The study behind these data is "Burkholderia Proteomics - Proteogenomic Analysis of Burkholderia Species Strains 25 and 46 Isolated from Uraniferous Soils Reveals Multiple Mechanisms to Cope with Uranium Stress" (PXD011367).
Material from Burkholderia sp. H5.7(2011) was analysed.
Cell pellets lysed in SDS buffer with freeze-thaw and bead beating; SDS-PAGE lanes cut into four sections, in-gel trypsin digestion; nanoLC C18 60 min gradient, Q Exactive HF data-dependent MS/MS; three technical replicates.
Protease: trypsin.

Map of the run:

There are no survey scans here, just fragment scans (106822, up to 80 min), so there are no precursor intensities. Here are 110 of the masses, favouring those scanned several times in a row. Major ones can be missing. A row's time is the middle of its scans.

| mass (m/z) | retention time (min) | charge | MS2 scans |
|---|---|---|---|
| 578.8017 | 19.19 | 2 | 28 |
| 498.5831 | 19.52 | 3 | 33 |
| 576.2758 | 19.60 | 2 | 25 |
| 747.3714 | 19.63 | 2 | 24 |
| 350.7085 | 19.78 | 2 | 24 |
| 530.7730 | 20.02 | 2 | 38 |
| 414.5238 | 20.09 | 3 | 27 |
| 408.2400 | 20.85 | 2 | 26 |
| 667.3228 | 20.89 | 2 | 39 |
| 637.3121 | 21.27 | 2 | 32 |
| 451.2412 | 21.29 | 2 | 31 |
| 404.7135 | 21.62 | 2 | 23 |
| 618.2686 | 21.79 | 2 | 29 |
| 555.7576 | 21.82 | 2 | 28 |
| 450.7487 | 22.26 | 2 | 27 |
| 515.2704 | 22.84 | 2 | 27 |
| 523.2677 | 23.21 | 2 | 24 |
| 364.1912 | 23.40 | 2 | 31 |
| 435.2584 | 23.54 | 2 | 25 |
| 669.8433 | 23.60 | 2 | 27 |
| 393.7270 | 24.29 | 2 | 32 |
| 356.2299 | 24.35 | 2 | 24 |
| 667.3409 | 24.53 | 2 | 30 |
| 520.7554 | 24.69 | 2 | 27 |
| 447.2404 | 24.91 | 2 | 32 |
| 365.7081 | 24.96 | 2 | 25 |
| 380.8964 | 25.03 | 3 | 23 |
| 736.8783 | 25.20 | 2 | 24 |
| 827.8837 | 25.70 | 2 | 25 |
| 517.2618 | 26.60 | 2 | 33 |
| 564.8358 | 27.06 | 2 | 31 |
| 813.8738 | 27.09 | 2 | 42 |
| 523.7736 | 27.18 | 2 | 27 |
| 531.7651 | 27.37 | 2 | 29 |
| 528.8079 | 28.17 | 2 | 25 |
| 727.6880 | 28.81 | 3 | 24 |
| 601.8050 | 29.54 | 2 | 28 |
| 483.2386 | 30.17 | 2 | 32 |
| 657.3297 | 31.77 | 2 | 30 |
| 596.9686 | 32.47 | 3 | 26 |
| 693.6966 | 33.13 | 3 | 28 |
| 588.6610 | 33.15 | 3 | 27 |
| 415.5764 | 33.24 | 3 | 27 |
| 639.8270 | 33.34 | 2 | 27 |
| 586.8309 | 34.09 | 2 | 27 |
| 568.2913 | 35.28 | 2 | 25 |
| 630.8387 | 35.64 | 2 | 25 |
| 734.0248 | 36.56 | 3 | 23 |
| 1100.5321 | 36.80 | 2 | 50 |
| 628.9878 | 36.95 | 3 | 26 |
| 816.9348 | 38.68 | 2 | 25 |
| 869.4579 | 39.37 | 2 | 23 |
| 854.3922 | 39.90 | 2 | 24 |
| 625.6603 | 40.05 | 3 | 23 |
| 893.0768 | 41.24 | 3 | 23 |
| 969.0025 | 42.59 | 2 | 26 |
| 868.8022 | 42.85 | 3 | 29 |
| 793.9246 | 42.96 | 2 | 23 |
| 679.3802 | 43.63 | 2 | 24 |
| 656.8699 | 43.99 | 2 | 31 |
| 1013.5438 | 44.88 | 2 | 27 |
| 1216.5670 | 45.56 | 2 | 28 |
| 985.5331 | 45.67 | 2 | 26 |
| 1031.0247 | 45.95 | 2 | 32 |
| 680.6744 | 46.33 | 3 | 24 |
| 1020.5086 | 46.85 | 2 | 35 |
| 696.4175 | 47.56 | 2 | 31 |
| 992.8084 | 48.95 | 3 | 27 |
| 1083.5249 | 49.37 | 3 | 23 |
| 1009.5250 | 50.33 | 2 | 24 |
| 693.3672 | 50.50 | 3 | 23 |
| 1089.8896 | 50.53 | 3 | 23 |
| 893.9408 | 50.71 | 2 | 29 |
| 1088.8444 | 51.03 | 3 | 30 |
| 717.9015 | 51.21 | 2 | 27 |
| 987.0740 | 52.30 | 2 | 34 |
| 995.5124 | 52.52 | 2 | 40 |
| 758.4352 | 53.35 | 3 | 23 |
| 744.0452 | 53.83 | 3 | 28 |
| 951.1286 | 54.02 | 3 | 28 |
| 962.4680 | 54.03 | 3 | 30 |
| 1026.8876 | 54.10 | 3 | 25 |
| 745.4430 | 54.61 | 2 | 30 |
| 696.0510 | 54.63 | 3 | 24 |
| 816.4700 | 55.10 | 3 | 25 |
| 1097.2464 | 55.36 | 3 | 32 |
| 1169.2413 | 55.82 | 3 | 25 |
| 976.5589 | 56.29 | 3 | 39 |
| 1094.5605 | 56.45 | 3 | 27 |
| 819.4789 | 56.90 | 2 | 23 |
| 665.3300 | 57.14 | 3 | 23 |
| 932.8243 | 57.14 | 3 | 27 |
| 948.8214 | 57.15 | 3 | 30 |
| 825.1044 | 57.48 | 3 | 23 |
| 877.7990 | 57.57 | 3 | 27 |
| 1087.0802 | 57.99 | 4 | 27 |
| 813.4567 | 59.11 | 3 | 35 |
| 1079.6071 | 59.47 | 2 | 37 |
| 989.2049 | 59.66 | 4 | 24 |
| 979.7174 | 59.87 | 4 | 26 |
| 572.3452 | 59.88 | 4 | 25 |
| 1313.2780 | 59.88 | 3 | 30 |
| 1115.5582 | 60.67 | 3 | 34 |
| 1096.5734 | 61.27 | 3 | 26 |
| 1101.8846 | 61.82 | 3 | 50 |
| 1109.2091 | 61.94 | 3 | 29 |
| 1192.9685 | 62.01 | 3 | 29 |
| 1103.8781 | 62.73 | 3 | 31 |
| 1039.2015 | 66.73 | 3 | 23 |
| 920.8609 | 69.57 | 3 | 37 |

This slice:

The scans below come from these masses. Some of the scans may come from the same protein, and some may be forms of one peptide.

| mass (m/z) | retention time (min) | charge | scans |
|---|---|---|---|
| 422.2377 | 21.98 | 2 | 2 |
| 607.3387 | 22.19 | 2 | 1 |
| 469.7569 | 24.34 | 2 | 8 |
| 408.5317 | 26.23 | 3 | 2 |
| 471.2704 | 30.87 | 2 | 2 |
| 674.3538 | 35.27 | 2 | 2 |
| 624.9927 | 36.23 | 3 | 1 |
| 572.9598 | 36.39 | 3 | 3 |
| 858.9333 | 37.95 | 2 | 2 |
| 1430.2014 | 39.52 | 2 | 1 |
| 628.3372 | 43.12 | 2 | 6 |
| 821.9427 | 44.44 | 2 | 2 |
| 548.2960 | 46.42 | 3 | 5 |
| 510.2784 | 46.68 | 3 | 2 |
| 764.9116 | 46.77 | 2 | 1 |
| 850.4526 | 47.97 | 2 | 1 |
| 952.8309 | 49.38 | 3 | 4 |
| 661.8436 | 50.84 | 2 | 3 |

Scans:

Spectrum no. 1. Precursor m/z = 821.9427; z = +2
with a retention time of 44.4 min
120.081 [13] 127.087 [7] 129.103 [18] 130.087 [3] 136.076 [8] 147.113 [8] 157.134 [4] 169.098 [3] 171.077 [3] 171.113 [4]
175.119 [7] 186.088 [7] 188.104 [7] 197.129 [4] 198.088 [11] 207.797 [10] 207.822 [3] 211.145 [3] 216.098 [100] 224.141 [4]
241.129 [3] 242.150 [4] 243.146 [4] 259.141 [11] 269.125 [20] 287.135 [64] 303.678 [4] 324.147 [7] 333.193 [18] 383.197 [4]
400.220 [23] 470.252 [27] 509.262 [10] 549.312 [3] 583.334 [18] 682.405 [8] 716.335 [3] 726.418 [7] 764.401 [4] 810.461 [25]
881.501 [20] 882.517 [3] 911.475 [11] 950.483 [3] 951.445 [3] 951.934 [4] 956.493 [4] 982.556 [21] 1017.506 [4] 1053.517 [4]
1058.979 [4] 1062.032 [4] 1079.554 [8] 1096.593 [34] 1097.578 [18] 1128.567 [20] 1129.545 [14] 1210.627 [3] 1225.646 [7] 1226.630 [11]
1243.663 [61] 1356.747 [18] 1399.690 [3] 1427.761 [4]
Best match: NTAIFNTAGAVLHWK
Estimated probability: 99%
Protein: Porin (DF015_14570, A0AB74DCK2, Burkholderia ubonensis)
Peak annotations:
| m/z | ion |
|---|---|
| 216.098 | b2 |
| 287.135 | b3 |
| 1243.663 | y11 |
| 1096.593 | y10 |
| 470.252 | y3 |
| 810.461 | y7 |
| 400.220 | b4 |
| 982.556 | y9 |
| 881.501 | y8 |
| 269.125 | b3-H2O |
| 1356.747 | y12 |
| 333.193 | y2 |
| 129.103 | y1-H2O |
| 583.334 | y4 |
| 120.081 | F immonium |
| 198.088 | b2-H2O |
| 259.141 | a3 |
| 1226.630 | y11-NH3 |
| 682.405 | y5 |
| 147.113 | y1 |
| 188.104 | a2 |
| 324.147 | int HW |
| 1225.646 | y11-H2O |
| 383.197 | b4-NH3 |
| 171.113 | int AV |
| 130.087 | y1-NH3 |

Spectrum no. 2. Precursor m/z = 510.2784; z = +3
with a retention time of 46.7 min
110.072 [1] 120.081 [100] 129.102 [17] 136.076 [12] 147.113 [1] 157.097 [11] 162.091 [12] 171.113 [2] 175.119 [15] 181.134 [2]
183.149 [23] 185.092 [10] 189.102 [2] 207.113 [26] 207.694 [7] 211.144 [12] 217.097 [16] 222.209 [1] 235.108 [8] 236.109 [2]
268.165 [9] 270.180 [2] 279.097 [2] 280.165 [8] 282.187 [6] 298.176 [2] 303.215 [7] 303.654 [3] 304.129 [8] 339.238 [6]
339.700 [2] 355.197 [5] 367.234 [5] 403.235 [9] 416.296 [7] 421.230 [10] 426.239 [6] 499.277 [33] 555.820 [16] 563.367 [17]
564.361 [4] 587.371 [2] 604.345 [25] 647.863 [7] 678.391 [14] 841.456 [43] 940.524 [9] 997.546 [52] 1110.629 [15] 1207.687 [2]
Best match: FSSPLGVYDFIKR
Estimated probability: 99%
Protein: Histidinol dehydrogenase (hisD, A0A1B4PNF6, Burkholderia cepacia)
Peak annotations:
| m/z | ion |
|---|---|
| 120.081 | F immonium |
| 997.546 | y8 |
| 841.456 | y6 |
| 499.277 | y8++ |
| 207.113 | a2 |
| 604.345 | y10++ |
| 183.149 | int PL-CO |
| 129.102 | int GV-CO |
| 563.367 | y4 |
| 555.820 | y9++ |
| 217.097 | b2-H2O |
| 175.119 | y1 |
| 1110.629 | y9 |
| 678.391 | y5 |
| 211.144 | int PL |
| 136.076 | Y immonium |
| 157.097 | int GV |
| 185.092 | int SP |
| 421.230 | y6++ |
| 268.165 | int PLG |
| 940.524 | y7 |
| 403.235 | y10+++ |
| 280.165 | int SPL-H2O |
| 304.129 | b3-H2O |
| 235.108 | b2 |
| 303.215 | y2 |
| 647.863 | y11++ |
| 416.296 | y3 |
| 282.187 | y4++ |
| 355.197 | int SPLG |
| 367.234 | int PLGV |
| 298.176 | int SPL |
| 339.700 | y5++ |
| 1207.687 | y10 |
| 171.113 | int LG |
| 279.097 | int YD |
| 270.180 | int LGV |

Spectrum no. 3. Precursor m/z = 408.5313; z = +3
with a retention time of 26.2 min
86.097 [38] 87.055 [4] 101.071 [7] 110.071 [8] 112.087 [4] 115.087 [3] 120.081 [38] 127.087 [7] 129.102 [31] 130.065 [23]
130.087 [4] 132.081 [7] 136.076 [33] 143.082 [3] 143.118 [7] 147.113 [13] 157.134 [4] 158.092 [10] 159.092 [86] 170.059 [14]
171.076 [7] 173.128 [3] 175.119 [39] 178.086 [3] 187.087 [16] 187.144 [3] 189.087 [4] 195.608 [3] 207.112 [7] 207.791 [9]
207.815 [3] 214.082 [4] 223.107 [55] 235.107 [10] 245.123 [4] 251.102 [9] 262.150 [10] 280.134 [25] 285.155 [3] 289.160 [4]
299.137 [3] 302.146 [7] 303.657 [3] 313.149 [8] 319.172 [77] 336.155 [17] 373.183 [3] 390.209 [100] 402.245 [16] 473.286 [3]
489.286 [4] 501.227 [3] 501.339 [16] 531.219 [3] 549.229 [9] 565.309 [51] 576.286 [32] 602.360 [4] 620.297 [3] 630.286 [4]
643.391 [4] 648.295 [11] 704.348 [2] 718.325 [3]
Best match: VSMSSGVWAGSR
Estimated probability: 99%
Protein: Porin (DF015_14570, A0AB74DCK2, Burkholderia ubonensis)
Peak annotations:
| m/z | ion |
|---|---|
| 390.209 | y4 |
| 159.092 | W immonium |
| 319.172 | y3 |
| 175.119 | y1 |
| 576.286 | y5 |
| 280.134 | y5-NH3++ |
| 648.295 | b7 |
| 262.150 | y2 |
| 158.092 | y1-NH3 |
| 549.229 | b6 |
| 302.146 | y3-NH3 |
| 630.286 | b7-H2O |
| 112.087 | R-NH3 immonium |
| 245.123 | y2-NH3 |
| 531.219 | b6-H2O |
| 373.183 | y4-NH3 |
| 195.608 | y4++ |

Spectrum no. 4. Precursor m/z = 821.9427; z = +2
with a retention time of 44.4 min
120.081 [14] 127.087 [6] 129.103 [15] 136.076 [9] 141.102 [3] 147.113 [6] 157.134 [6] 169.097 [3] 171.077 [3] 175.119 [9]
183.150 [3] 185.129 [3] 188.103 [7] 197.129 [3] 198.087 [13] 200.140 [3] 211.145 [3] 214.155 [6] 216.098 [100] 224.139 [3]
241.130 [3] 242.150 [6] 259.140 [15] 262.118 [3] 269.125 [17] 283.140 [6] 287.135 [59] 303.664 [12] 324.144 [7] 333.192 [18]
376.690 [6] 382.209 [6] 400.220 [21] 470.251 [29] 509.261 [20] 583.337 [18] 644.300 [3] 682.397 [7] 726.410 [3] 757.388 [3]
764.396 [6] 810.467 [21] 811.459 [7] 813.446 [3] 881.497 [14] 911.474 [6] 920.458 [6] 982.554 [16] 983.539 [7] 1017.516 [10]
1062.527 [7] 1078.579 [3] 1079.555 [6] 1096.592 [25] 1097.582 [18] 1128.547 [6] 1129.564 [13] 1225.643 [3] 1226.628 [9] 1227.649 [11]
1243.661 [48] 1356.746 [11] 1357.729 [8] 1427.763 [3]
Same precursor as scan 1 and at about the same time. Recurring here: that scan's y4, y5, y7, y8, y9, y10, y11 and y12.
Best match: NTAIFNTAGAVLHWK
Estimated probability: 99%
Protein: Porin (DF015_14570, A0AB74DCK2, Burkholderia ubonensis)
Peak annotations:
| m/z | ion |
|---|---|
| 216.098 | b2 |
| 287.135 | b3 |
| 1243.661 | y11 |
| 470.251 | y3 |
| 1096.592 | y10 |
| 400.220 | b4 |
| 810.467 | y7 |
| 333.192 | y2 |
| 583.337 | y4 |
| 269.125 | b3-H2O |
| 982.554 | y9 |
| 129.103 | y1-H2O |
| 259.140 | a3 |
| 881.497 | y8 |
| 120.081 | F immonium |
| 198.087 | b2-H2O |
| 1356.746 | y12 |
| 1226.628 | y11-NH3 |
| 188.103 | a2 |
| 682.397 | y5 |
| 324.144 | int HW |
| 147.113 | y1 |
| 1079.555 | y10-NH3 |
| 382.209 | b4-H2O |
| 157.134 | int AI-CO |
| 1225.643 | y11-H2O |
| 644.300 | b6-NH3 |
| 185.129 | int AI |
| 262.118 | int FN |
| 1078.579 | y10-H2O |

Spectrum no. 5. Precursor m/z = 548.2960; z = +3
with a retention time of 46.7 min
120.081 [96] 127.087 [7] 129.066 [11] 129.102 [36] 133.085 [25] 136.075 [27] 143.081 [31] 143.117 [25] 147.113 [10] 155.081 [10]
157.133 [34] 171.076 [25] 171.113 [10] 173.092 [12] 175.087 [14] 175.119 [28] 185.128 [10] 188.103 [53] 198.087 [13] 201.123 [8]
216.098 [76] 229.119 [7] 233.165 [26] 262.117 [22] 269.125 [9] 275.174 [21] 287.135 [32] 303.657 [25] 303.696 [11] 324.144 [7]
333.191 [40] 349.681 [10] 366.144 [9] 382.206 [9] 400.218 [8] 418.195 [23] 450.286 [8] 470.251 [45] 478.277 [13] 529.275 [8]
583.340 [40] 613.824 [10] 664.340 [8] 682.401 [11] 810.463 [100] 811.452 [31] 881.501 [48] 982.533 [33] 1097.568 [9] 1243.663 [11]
Same neutral mass as scan 1, at another charge, but 2 min later. Recurring here: scan 1's y2, y3, y4, y5, y7, y8, y9 and y11.
Best match: NTAIFNTAGAVLHWK
Estimated probability: 99%
Protein: Porin (DF015_14570, A0AB74DCK2, Burkholderia ubonensis)
Peak annotations:
| m/z | ion |
|---|---|
| 810.463 | y7 |
| 120.081 | F immonium |
| 216.098 | b2 |
| 188.103 | a2 |
| 881.501 | y8 |
| 470.251 | y3 |
| 333.191 | y2 |
| 583.340 | y4 |
| 129.102 | y1-H2O |
| 157.133 | int AI-CO |
| 982.533 | y9 |
| 287.135 | b3 |
| 143.117 | int AV-CO |
| 262.117 | int FN |
| 198.087 | b2-H2O |
| 173.092 | int TA |
| 682.401 | y5 |
| 129.066 | int AG |
| 1243.663 | y11 |
| 147.113 | y1 |
| 185.128 | int AI |
| 613.824 | y11-NH3++ |
| 171.113 | int AV |
| 155.081 | int TA-H2O |
| 269.125 | b3-H2O |
| 382.206 | b4-H2O |
| 529.275 | b5-H2O |
| 400.218 | b4 |
| 324.144 | int HW |

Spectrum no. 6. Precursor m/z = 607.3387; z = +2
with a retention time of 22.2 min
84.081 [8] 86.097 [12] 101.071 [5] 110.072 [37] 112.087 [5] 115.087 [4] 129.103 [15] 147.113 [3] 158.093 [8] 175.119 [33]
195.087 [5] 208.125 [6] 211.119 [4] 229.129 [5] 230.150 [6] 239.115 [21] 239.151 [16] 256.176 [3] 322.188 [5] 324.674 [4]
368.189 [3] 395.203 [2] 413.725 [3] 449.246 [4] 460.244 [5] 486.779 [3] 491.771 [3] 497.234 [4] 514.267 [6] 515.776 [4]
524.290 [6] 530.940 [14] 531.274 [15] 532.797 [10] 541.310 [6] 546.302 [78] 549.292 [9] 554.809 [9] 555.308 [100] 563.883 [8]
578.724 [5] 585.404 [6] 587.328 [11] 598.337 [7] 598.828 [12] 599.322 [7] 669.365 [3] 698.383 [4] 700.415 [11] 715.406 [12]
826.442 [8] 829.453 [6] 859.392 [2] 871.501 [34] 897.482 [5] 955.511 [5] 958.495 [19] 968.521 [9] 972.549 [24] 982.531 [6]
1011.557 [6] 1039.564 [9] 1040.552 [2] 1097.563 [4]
Best match: VREEIAQAAAR
Estimated probability: 99%
Protein: UDP-N-acetylmuramate--alanine ligase (DF015_14930, A0AB74D7L6, Burkholderia ubonensis)
Peak annotations:
| m/z | ion |
|---|---|
| 175.119 | y1 |
| 958.495 | y9 |
| 239.151 | b2-NH3 |
| 598.828 | precursor-NH3++ |
| 86.097 | L/I immonium |
| 700.415 | y7 |
| 587.328 | y6 |
| 1039.564 | b10 |
| 549.292 | y10-NH3++ |
| 968.521 | b9 |
| 158.093 | y1-NH3 |
| 826.442 | b7 |
| 598.337 | precursor-H2O++ |
| 829.453 | y8 |
| 514.267 | b4 |
| 1011.557 | a10 |
| 897.482 | b8 |
| 229.129 | y2-NH3 |
| 112.087 | R-NH3 immonium |
| 101.071 | Q immonium |
| 449.246 | b8++ |
| 497.234 | b4-NH3 |
| 698.383 | b6 |
| 1097.563 | y10-NH3 |
| 368.189 | b3-NH3 |
| 256.176 | b2 |
| 413.725 | b7++ |

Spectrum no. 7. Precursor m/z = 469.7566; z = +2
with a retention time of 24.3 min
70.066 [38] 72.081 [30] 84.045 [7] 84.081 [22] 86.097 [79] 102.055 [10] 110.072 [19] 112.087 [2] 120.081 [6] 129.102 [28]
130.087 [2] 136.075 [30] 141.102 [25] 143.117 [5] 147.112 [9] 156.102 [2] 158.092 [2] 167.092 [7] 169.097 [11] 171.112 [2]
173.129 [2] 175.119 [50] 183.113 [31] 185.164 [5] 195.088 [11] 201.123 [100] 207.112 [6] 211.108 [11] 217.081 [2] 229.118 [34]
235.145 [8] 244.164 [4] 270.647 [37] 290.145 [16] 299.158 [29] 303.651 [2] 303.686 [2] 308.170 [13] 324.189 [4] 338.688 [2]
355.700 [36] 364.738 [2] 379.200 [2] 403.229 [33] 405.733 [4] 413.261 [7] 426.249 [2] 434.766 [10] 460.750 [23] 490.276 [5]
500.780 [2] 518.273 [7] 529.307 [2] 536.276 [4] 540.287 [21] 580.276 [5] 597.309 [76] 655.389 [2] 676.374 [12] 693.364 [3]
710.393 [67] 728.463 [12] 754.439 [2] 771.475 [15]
Best match: EVLGHIDR
Estimated probability: 99%
Protein: Aminoacrylate peracid reductase (VL15_06335, A0A0J5X2E1, Burkholderia cepacia)
Peak annotations:
| m/z | ion |
|---|---|
| 201.123 | a2 |
| 86.097 | L/I immonium |
| 597.309 | y5 |
| 710.393 | y6 |
| 175.119 | y1 |
| 270.647 | y4++ |
| 355.700 | y6++ |
| 229.118 | b2 |
| 403.229 | y3 |
| 72.081 | V immonium |
| 299.158 | y5++ |
| 460.750 | precursor-H2O++ |
| 540.287 | y4 |
| 110.072 | H immonium |
| 290.145 | y2 |
| 308.170 | int LGH |
| 211.108 | b2-H2O |
| 195.088 | int GH |
| 102.055 | a1 |
| 167.092 | int GH-CO |
| 84.045 | E-H2O immonium |
| 518.273 | b5-H2O |
| 143.117 | int LG-CO |
| 324.189 | b3-H2O |
| 536.276 | b5 |
| 693.364 | y6-NH3 |
| 171.112 | int LG |
| 158.092 | y1-NH3 |
| 112.087 | R-NH3 immonium |

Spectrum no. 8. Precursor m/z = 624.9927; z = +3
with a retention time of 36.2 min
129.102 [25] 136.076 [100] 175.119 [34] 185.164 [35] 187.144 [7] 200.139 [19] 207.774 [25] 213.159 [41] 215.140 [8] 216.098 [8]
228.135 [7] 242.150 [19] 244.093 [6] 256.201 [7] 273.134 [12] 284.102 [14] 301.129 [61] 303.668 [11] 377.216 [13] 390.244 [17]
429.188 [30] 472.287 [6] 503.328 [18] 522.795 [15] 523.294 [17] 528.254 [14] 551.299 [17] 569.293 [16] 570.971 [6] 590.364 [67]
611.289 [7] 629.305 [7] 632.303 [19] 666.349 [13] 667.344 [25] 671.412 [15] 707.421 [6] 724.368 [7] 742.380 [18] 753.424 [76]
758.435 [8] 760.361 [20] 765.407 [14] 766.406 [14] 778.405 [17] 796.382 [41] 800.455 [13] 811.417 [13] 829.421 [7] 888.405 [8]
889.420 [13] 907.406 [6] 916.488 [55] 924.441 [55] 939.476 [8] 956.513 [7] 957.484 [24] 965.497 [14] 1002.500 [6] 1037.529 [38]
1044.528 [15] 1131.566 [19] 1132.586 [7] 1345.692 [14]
Best match: YHQVTLSQYYSLSKR
Estimated probability: 99%
Protein: Porin (DF015_14570, A0AB74DCK2, Burkholderia ubonensis)
Peak annotations:
| m/z | ion |
|---|---|
| 136.076 | Y immonium |
| 753.424 | y6 |
| 590.364 | y5 |
| 301.129 | b2 |
| 916.488 | y7 |
| 175.119 | y1 |
| 429.188 | b3 |
| 957.484 | b8 |
| 1131.566 | y9 |
| 200.139 | int QV-CO |
| 503.328 | y4 |
| 742.380 | b6 |
| 778.405 | y13-NH3++ |
| 390.244 | y3 |
| 528.254 | b4 |
| 1345.692 | y11 |
| 377.216 | y6++ |
| 811.417 | b7-H2O |
| 273.134 | a2 |
| 215.140 | int TL |
| 216.098 | int SQ |
| 939.476 | b8-H2O |
| 724.368 | b6-H2O |
| 829.421 | b7 |
| 228.135 | int QV |
| 629.305 | b5 |
| 611.289 | b5-H2O |
| 187.144 | int TL-CO |
Another precursor seems to contribute: VLIQESIYER, charge 2, m/z 625.34; its peaks: b2 213.159, y5 667.344, y6 796.382, y7 924.441, y8 1037.529

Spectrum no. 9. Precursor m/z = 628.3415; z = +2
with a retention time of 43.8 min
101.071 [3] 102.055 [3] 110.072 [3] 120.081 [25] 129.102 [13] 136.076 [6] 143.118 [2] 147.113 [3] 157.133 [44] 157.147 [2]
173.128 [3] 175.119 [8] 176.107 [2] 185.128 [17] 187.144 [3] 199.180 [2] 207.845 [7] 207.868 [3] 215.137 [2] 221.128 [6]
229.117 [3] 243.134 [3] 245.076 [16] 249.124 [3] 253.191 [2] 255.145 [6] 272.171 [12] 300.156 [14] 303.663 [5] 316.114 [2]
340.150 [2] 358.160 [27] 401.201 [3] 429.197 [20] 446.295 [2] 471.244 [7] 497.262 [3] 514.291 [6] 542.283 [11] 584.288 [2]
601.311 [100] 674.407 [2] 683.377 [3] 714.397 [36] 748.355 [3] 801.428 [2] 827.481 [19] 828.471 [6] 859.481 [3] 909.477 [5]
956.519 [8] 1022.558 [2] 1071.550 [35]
Best match: AIDELLPTMPR
Estimated probability: 99%
Protein: a variant or close relative of Histidinol dehydrogenase (hisD, A0A1B4PNF6, Burkholderia cepacia)
Peak annotations:
| m/z | ion |
|---|---|
| 601.311 | y5 |
| 157.133 | a2 |
| 714.397 | y6 |
| 1071.550 | y9 |
| 358.160 | int IDE |
| 429.197 | b4 |
| 827.481 | y7 |
| 185.128 | b2 |
| 245.076 | int DE |
| 300.156 | b3 |
| 272.171 | y2 |
| 542.283 | b5 |
| 175.119 | y1 |
| 956.519 | y8 |
| 471.244 | int IDEL |
| 514.291 | a5 |
| 255.145 | y2-NH3 |
| 102.055 | E immonium |
| 401.201 | a4 |
| 243.134 | int EL |
| 229.117 | int ID |
| 215.137 | int EL-CO |
| 584.288 | y5-NH3 |
| 340.150 | int IDE-H2O |

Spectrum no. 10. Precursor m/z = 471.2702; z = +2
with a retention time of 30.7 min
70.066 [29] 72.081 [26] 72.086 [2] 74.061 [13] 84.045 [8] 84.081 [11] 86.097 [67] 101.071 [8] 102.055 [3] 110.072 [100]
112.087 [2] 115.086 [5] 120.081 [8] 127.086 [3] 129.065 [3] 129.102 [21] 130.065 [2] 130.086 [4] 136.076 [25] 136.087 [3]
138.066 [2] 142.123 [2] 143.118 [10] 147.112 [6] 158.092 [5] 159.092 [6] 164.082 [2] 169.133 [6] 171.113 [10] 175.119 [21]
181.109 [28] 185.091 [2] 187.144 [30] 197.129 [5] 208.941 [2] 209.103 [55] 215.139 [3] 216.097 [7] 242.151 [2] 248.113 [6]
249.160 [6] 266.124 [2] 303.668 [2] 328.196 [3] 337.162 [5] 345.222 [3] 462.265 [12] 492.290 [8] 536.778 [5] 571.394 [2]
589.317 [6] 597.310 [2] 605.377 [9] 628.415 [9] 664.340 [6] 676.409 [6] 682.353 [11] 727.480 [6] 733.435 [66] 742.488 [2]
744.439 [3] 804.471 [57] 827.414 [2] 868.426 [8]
Best match: HAGAIFLGR
Estimated probability: 99%
Protein: Histidinol dehydrogenase (hisD, A0A1B4PNF6, Burkholderia cepacia)
Peak annotations:
| m/z | ion |
|---|---|
| 110.072 | H immonium |
| 86.097 | L/I immonium |
| 733.435 | y7 |
| 804.471 | y8 |
| 209.103 | b2 |
| 181.109 | a2 |
| 175.119 | y1 |
| 462.265 | precursor-H2O++ |
| 171.113 | int LG |
| 143.118 | int LG-CO |
| 605.377 | y5 |
| 101.071 | int AG-CO |
| 120.081 | F immonium |
| 492.290 | y4 |
| 248.113 | b3-H2O |
| 676.409 | y6 |
| 337.162 | b4 |
| 158.092 | y1-NH3 |
| 129.065 | int AG |
| 345.222 | y3 |
| 328.196 | y3-NH3 |
| 112.087 | R-NH3 immonium |
| 597.310 | b6 |
| 266.124 | b3 |
| 242.151 | int GAI |

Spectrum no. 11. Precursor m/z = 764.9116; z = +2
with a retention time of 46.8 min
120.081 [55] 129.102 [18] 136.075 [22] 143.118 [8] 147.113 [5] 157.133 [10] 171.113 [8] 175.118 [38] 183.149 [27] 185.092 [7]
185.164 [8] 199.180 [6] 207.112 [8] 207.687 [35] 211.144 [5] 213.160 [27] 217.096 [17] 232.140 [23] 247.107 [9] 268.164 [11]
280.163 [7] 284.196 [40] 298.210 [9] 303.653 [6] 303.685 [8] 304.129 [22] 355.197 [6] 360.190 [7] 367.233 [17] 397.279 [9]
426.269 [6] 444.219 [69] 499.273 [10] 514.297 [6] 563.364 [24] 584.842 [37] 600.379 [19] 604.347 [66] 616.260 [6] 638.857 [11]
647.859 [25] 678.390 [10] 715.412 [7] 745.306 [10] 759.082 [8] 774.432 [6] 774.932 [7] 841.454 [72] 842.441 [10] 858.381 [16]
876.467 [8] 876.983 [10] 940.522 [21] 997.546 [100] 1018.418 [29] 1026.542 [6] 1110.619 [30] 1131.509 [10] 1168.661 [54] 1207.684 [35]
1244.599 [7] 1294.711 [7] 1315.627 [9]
Same neutral mass as scan 2, at another charge and at about the same time. Shared peaks include scan 2's y6, y7, y8, y8++, y9, y10, y10++ and y11++.
Best match: FSSPLGVYDFIKR
Estimated probability: 99%
Protein: Histidinol dehydrogenase (hisD, A0A1B4PNF6, Burkholderia cepacia)
Peak annotations:
| m/z | ion |
|---|---|
| 997.546 | y8 |
| 841.454 | y6 |
| 604.347 | y10++ |
| 120.081 | F immonium |
| 175.118 | y1 |
| 1207.684 | y10 |
| 1110.619 | y9 |
| 183.149 | int PL-CO |
| 647.859 | y11++ |
| 563.364 | y4 |
| 136.075 | Y immonium |
| 304.129 | b3-H2O |
| 940.522 | y7 |
| 367.233 | int PLGV |
| 217.096 | b2-H2O |
| 638.857 | y11-H2O++ |
| 268.164 | int PLG |
| 678.390 | y5 |
| 499.273 | y8++ |
| 171.113 | int LG |
| 207.112 | a2 |
| 143.118 | int LG-CO |
| 1294.711 | y11 |
| 185.092 | int SP |
| 355.197 | int SPLG |
| 211.144 | int PL |

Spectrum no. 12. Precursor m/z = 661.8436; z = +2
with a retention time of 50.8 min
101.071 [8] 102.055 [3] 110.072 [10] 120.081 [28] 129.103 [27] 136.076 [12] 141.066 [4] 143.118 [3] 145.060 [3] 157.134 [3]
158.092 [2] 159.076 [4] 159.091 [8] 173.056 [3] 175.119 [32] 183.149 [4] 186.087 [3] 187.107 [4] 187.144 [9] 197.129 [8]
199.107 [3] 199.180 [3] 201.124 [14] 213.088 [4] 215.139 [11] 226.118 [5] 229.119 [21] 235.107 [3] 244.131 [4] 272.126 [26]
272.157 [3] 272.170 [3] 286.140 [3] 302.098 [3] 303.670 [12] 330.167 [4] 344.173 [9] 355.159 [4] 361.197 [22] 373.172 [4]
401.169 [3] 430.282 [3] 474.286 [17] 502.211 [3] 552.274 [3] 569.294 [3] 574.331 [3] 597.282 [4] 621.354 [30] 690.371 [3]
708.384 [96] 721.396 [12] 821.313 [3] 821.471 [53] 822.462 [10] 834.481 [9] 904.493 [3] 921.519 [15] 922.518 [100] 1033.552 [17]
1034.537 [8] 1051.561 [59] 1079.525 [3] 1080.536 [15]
Best match: GDVETLSFLWR
Estimated probability: 99%
Protein: UDP-N-acetylmuramate--alanine ligase (DF015_14930, A0AB74D7L6, Burkholderia ubonensis)
Peak annotations:
| m/z | ion |
|---|---|
| 922.518 | y7 |
| 708.384 | y5 |
| 1051.561 | y8 |
| 821.471 | y6 |
| 175.119 | y1 |
| 621.354 | y4 |
| 120.081 | F immonium |
| 272.126 | b3 |
| 361.197 | y2 |
| 229.119 | int VE |
| 474.286 | y3 |
| 1033.552 | y8-H2O |
| 201.124 | int LS |
| 215.139 | int TL |
| 344.173 | y2-NH3 |
| 187.144 | int TL-CO |
| 1034.537 | y8-NH3 |
| 197.129 | int TL-H2O |
| 159.091 | W immonium |
| 373.172 | a4 |
| 244.131 | a3 |
| 330.167 | int VET |
| 173.056 | b2 |
| 235.107 | int SF |
| 102.055 | E immonium |
| 401.169 | b4 |
| 690.371 | y5-H2O |
| 145.060 | a2 |
| 502.211 | b5 |
| 158.092 | y1-NH3 |

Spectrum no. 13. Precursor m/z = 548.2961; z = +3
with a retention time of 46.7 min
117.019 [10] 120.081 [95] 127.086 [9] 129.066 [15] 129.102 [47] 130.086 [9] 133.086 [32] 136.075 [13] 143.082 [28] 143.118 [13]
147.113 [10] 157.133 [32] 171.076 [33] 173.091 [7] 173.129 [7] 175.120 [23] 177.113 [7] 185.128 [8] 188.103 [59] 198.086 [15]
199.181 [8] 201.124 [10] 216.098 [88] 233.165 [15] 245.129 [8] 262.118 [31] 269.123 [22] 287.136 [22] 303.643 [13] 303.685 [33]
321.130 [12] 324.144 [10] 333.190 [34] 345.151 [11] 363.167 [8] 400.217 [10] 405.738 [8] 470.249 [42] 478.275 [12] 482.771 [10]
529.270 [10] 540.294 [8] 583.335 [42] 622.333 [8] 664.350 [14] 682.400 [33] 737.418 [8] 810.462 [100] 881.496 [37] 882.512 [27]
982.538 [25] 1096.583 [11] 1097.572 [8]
The same precursor as scan 5 and at about the same time. The peaks in common include that scan's y1, y2, y3, y4, y5, y7, y8 and y9.
Best match: NTAIFNTAGAVLHWK
Estimated probability: 99%
Protein: Porin (DF015_14570, A0AB74DCK2, Burkholderia ubonensis)
Peak annotations:
| m/z | ion |
|---|---|
| 810.462 | y7 |
| 120.081 | F immonium |
| 216.098 | b2 |
| 188.103 | a2 |
| 129.102 | y1-H2O |
| 470.249 | y3 |
| 583.335 | y4 |
| 881.496 | y8 |
| 333.190 | y2 |
| 682.400 | y5 |
| 157.133 | int AI-CO |
| 262.118 | int FN |
| 982.538 | y9 |
| 269.123 | b3-H2O |
| 287.136 | b3 |
| 198.086 | b2-H2O |
| 129.066 | int AG |
| 1096.583 | y10 |
| 482.771 | y9-H2O++ |
| 147.113 | y1 |
| 400.217 | b4 |
| 324.144 | int HW |
| 529.270 | b5-H2O |
| 130.086 | y1-NH3 |
| 540.294 | y10-NH3++ |
| 622.333 | y11++ |
| 185.128 | int AI |
| 405.738 | y7++ |
| 363.167 | int FNT |
| 173.091 | int TA |

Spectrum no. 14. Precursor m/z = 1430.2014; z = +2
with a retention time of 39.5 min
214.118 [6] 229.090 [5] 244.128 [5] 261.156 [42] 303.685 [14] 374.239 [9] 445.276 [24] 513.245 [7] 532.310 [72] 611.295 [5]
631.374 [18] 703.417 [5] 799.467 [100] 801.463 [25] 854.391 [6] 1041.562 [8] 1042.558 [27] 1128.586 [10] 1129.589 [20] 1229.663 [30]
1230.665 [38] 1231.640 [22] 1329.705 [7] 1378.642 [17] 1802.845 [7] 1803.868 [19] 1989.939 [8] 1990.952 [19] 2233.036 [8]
Best match: VNNSTLGGGAWGDNSTVTSGGQPAVSAINK
Estimated probability: 90%
Protein: Porin (DF015_14570, A0AB74DCK2, Burkholderia ubonensis)
Peak annotations:
| m/z | ion |
|---|---|
| 799.467 | y8 |
| 532.310 | y5 |
| 261.156 | y2 |
| 1230.665 | y13 M+1 |
| 1229.663 | y13 |
| 445.276 | y4 |
| 631.374 | y6 |
| 1128.586 | y12 |
| 374.239 | y3 |
| 1041.562 | y11 |
| 854.391 | b10-NH3 |
| 214.118 | b2 |
| 229.090 | int NN |
| 244.128 | y2-NH3 |

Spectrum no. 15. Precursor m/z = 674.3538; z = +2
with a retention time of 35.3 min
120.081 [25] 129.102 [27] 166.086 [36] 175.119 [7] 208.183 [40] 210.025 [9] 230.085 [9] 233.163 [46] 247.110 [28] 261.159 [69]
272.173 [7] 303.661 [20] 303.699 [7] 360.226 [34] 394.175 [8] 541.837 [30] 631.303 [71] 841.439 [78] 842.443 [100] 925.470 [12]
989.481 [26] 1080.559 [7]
Best match: no peptide assigned

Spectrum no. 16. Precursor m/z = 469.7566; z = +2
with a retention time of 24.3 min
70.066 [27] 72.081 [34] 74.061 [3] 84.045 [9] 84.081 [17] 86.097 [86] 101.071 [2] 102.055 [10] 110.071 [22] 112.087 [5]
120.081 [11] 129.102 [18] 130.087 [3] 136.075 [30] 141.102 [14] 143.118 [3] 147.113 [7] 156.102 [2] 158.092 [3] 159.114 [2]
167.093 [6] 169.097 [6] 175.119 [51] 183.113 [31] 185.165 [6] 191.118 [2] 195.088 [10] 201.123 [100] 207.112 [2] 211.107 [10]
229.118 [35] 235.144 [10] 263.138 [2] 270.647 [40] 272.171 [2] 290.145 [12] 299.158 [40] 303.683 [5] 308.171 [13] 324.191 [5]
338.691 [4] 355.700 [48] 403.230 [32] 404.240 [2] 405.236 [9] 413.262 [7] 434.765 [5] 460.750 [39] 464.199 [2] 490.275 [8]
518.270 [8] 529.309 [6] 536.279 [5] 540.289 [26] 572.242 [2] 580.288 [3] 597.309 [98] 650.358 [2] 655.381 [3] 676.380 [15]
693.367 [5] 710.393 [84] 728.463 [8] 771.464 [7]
The same precursor as scan 7 and at about the same time. Shared peaks include that scan's y2, y3, y4, y4++, y5, y5++, y6 and y6++.
Best match: EVLGHIDR
Estimated probability: 99%
Protein: Aminoacrylate peracid reductase (VL15_06335, A0A0J5X2E1, Burkholderia cepacia)
Peak annotations:
| m/z | ion |
|---|---|
| 201.123 | a2 |
| 597.309 | y5 |
| 86.097 | L/I immonium |
| 710.393 | y6 |
| 175.119 | y1 |
| 355.700 | y6++ |
| 299.158 | y5++ |
| 270.647 | y4++ |
| 460.750 | precursor-H2O++ |
| 229.118 | b2 |
| 72.081 | V immonium |
| 403.230 | y3 |
| 540.289 | y4 |
| 110.071 | H immonium |
| 308.171 | int LGH |
| 290.145 | y2 |
| 211.107 | b2-H2O |
| 195.088 | int GH |
| 102.055 | a1 |
| 84.045 | E-H2O immonium |
| 405.236 | y7++ |
| 518.270 | b5-H2O |
| 167.093 | int GH-CO |
| 324.191 | b3-H2O |
| 112.087 | R-NH3 immonium |
| 536.279 | b5 |
| 693.367 | y6-NH3 |
| 158.092 | y1-NH3 |
| 580.288 | y5-NH3 |

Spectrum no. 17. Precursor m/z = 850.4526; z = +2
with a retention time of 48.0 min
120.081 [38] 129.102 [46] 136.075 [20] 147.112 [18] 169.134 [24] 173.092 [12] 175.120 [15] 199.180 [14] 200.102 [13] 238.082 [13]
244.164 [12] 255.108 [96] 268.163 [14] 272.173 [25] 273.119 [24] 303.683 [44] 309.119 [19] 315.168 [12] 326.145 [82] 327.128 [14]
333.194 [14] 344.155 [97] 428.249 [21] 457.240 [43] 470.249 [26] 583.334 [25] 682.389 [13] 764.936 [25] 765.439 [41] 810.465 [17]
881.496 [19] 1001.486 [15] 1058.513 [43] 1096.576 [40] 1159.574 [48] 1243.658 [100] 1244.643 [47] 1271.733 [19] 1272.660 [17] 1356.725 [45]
Relative to scan 1, this peptide measures about 57.02 Da heavier. Recurring here: scan 1's y2, y3, y4, y7, y8, y10, y11 and y12. Moved by the same mass: that scan's b2 to 273.119, b3 to 344.155, b4 to 457.240.
Best match: (+57.02)-NTAIFNTAGAVLHWK
Estimated probability: 75%
Protein: Porin (DF015_14570, A0AB74DCK2, Burkholderia ubonensis), if the peptide is right
Peak annotations:
| m/z | ion |
|---|---|
| 1243.658 | y11 |
| 344.155 | b3 |
| 255.108 | b2-H2O |
| 326.145 | b3-H2O |
| 129.102 | y1-H2O |
| 1356.725 | y12 |
| 457.240 | b4 |
| 1096.576 | y10 |
| 120.081 | F immonium |
| 470.249 | y3 |
| 583.334 | y4 |
| 273.119 | b2 |
| 881.496 | y8 |
| 147.112 | y1 |
| 810.465 | y7 |
| 327.128 | b3-NH3 |
| 333.194 | y2 |
| 200.102 | int AGA |
| 173.092 | int TA |

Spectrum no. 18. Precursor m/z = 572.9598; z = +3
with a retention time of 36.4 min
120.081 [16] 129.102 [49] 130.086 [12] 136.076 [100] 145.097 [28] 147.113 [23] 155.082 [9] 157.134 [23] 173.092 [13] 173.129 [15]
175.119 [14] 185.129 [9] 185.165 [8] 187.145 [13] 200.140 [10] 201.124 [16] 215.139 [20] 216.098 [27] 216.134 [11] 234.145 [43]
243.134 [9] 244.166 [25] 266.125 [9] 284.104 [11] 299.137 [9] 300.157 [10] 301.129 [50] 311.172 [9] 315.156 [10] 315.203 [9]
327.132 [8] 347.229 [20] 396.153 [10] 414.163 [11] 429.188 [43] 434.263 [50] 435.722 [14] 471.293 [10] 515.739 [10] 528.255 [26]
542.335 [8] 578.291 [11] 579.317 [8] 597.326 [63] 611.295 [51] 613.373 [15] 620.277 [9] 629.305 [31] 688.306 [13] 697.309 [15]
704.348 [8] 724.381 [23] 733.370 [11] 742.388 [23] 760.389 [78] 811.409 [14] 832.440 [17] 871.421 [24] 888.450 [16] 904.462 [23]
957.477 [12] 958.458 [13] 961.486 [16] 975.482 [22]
Compared with scan 8, this peptide measures about 156.10 Da lighter. Recurring here: that scan's b2, b3, b4, b5, b6 and b8. Moved by the same mass: scan 8's y3 to 234.145 (y2 here), y4 to 347.229 (y3 here), y5 to 434.263 (y4 here), y6 to 597.326 (y5 here), y7 to 760.389 (y6 here).
Best match: YHQVTLSQYYSLSK
Estimated probability: 99%
Protein: Porin (DF015_14570, A0AB74DCK2, Burkholderia ubonensis)
Peak annotations:
| m/z | ion |
|---|---|
| 136.076 | Y immonium |
| 760.389 | y6 |
| 597.326 | y5 |
| 611.295 | b5-H2O |
| 434.263 | y4 |
| 301.129 | b2 |
| 129.102 | y1-H2O |
| 429.188 | b3 |
| 234.145 | y2 |
| 629.305 | b5 |
| 216.098 | int SQ |
| 528.255 | b4 |
| 871.421 | y7-NH3 |
| 742.388 | b6 |
| 147.113 | y1 |
| 724.381 | b6-H2O |
| 975.482 | y8 |
| 215.139 | int TL |
| 347.229 | y3 |
| 201.124 | int VT |
| 888.450 | y7 |
| 173.129 | int VT-CO |
| 435.722 | y7-H2O++ |
| 811.409 | b7-H2O |
| 187.145 | int TL-CO |
| 958.458 | y8-NH3 |
| 130.086 | y1-NH3 |
| 957.477 | b8 |
| 216.134 | y2-H2O |
| 733.370 | b12-H2O++ |
| 414.163 | int YYS |
| 315.156 | b5++ |
| 396.153 | int YYS-H2O |
| 266.125 | int HQ |
| 327.132 | int YY |
| 579.317 | y5-H2O |

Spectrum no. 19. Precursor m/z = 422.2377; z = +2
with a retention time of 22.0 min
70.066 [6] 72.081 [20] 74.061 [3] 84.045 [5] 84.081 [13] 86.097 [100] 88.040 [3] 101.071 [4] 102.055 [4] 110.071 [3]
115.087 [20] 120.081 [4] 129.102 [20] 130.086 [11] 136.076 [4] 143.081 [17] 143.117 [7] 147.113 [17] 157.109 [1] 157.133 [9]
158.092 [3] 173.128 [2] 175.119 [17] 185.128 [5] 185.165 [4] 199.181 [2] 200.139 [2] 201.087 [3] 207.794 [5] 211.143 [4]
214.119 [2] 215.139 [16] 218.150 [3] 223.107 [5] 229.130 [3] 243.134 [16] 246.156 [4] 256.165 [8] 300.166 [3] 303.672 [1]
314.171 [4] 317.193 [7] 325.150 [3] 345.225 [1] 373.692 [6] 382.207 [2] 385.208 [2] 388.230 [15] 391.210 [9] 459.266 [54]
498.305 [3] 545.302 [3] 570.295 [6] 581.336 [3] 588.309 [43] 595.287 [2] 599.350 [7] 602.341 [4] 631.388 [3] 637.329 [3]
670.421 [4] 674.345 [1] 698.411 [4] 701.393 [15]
Best match: AALEAAAAR
Estimated probability: 99%
Protein: Histidinol dehydrogenase (hisD, A0A1B4PNF6, Burkholderia cepacia)
Peak annotations:
| m/z | ion |
|---|---|
| 86.097 | L/I immonium |
| 459.266 | y5 |
| 588.309 | y6 |
| 115.087 | a2 |
| 143.081 | b2 |
| 175.119 | y1 |
| 215.139 | int LE-CO |
| 243.134 | int LE |
| 701.393 | y7 |
| 388.230 | y4 |
| 157.133 | int AL-CO |
| 256.165 | b3 |
| 317.193 | y3 |
| 570.295 | y6-H2O |
| 84.045 | E-H2O immonium |
| 185.128 | int AL |
| 102.055 | E immonium |
| 314.171 | int ALE |
| 246.156 | y2 |
| 229.130 | y2-NH3 |
| 300.166 | y3-NH3 |
| 158.092 | y1-NH3 |
| 201.087 | int EA |
| 385.208 | b4 |
| 214.119 | int AAA |
| 157.109 | y1-H2O |

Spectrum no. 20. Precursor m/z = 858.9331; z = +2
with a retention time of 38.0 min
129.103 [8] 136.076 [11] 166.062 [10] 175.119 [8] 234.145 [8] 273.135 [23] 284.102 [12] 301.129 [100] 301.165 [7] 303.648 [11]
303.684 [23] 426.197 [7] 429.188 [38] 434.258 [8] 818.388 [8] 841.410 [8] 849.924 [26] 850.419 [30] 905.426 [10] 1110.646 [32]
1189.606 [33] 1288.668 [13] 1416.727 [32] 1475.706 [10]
Same neutral mass as scan 18, in a different charge state, but 2 min later. The peaks in common include that scan's b2, b3, y2 and y4.
Best match: YHQVTLSQYYSLSK
Estimated probability: 90%
Protein: Porin (DF015_14570, A0AB74DCK2, Burkholderia ubonensis)
Peak annotations:
| m/z | ion |
|---|---|
| 301.129 | b2 |
| 429.188 | b3 |
| 1189.606 | y10 |
| 1416.727 | y12 |
| 850.419 | precursor-NH3++ |
| 849.924 | precursor-H2O++ |
| 273.135 | a2 |
| 1288.668 | y11 |
| 136.076 | Y immonium |
| 234.145 | y2 |
| 434.258 | y4 |
| 129.103 | y1-H2O |

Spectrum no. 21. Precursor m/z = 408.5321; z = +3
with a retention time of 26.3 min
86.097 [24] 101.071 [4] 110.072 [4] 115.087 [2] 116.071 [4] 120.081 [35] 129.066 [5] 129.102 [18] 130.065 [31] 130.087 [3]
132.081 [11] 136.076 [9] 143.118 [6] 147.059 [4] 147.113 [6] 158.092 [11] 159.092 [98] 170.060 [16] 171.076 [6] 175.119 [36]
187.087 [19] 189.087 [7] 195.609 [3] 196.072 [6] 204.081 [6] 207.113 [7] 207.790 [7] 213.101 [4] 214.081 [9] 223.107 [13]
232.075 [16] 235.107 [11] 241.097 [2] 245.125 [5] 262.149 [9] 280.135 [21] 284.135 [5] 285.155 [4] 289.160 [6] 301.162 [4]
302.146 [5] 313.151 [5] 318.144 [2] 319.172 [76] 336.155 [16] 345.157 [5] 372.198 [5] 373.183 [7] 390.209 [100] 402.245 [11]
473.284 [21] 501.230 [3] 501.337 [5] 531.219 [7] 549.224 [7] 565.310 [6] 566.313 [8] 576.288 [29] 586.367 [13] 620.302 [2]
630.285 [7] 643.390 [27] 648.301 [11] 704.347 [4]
The same precursor as scan 3 and at about the same time. Shared peaks include that scan's b7, y1, y2, y3, y4, y4++ and y5.
Best match: VSMSSGVWAGSR
Estimated probability: 99%
Protein: Porin (DF015_14570, A0AB74DCK2, Burkholderia ubonensis)
Peak annotations:
| m/z | ion |
|---|---|
| 390.209 | y4 |
| 159.092 | W immonium |
| 319.172 | y3 |
| 175.119 | y1 |
| 576.288 | y5 |
| 280.135 | y5-NH3++ |
| 158.092 | y1-NH3 |
| 648.301 | b7 |
| 262.149 | y2 |
| 630.285 | b7-H2O |
| 373.183 | y4-NH3 |
| 531.219 | b6-H2O |
| 302.146 | y3-NH3 |
| 245.125 | y2-NH3 |
| 372.198 | y4-H2O |
| 129.066 | int AG |
| 301.162 | y3-H2O |
| 101.071 | int AG-CO |
| 195.609 | y4++ |
| 620.302 | a7 |
| 318.144 | b3 |

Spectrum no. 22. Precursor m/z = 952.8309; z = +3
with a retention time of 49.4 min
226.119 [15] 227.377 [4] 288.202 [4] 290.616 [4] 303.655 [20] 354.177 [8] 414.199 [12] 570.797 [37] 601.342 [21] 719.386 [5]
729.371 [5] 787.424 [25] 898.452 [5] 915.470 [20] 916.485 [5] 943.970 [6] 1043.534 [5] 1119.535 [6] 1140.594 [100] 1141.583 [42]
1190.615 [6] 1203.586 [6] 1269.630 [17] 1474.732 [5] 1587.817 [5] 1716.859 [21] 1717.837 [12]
Best match: IANDIAPEHLEISALEPQQWGQQIR
Estimated probability: 90%
Protein: Histidinol dehydrogenase (hisD, A0A1B4PNF6, Burkholderia cepacia)
Peak annotations:
| m/z | ion |
|---|---|
| 1140.594 | y9 |
| 570.797 | y9++ |
| 787.424 | y6 |
| 601.342 | y5 |
| 1716.859 | b16 |
| 915.470 | y7 |
| 1269.630 | y10 |
| 226.119 | int PQ |
| 414.199 | b4 |
| 354.177 | int PQQ |
| 1203.586 | b11 |
| 1474.732 | b14 |
| 1043.534 | y8 |
| 898.452 | y7-NH3 |
| 729.371 | b14-NH3++ |
| 1587.817 | b15 |
| 288.202 | y2 |

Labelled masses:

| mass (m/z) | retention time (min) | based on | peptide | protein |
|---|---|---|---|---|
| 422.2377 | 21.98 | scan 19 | AALEAAAAR | hisD |
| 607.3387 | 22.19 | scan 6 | VREEIAQAAAR | UDP-N-acetylmuramate--alanine ligase (A0AB74D7L6) |
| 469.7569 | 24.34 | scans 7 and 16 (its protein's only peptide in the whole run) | EVLGHIDR | Aminoacrylate peracid reductase (A0A0J5X2E1) (rests on one peptide) |
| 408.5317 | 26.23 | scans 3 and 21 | VSMSSGVWAGSR | Porin (A0AB74DCK2) |
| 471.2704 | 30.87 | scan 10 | HAGAIFLGR | hisD |
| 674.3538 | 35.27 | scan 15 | no label | - |
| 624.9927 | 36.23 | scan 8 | YHQVTLSQYYSLSKR | Porin (A0AB74DCK2) |
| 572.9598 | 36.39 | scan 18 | YHQVTLSQYYSLSK | Porin (A0AB74DCK2) |
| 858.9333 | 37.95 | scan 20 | YHQVTLSQYYSLSK | Porin (A0AB74DCK2) |
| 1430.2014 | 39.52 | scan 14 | VNNSTLGGGAWGDNSTVTSGGQPAVSAINK | Porin (A0AB74DCK2) |
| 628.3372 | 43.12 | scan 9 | AIDELLPTMPR | a variant or close relative of hisD |
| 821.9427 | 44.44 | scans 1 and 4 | NTAIFNTAGAVLHWK | Porin (A0AB74DCK2) |
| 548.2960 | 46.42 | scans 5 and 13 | NTAIFNTAGAVLHWK | Porin (A0AB74DCK2) |
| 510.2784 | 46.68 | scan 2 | FSSPLGVYDFIKR | hisD |
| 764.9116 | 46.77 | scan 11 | FSSPLGVYDFIKR | hisD |
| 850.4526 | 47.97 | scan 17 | (+57.02)-NTAIFNTAGAVLHWK (uncertain) | Porin (A0AB74DCK2), if the peptide is right |
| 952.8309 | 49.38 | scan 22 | IANDIAPEHLEISALEPQQWGQQIR | hisD |
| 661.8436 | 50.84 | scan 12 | GDVETLSFLWR | UDP-N-acetylmuramate--alanine ligase (A0AB74D7L6) |

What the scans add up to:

- Scans 1, 3, 4, 5, 8, 13, 14, 18, 20 and 21: 5 peptides of Porin (DF015_14570, A0AB74DCK2, Burkholderia ubonensis). These scans cover residues 57-68, 218-247, 291-305 and 333-347 of its 400 residues. Scan 17 may belong here too.
- Scans 2, 9, 10, 11, 19 and 22: 5 peptides of Histidinol dehydrogenase (hisD, A0A1B4PNF6, Burkholderia cepacia) or of its close relatives.
- Scans 6 and 12: 2 peptides of UDP-N-acetylmuramate--alanine ligase (DF015_14930, A0AB74D7L6, Burkholderia ubonensis). These scans cover residues 12-22 and 150-160 of its 214 residues.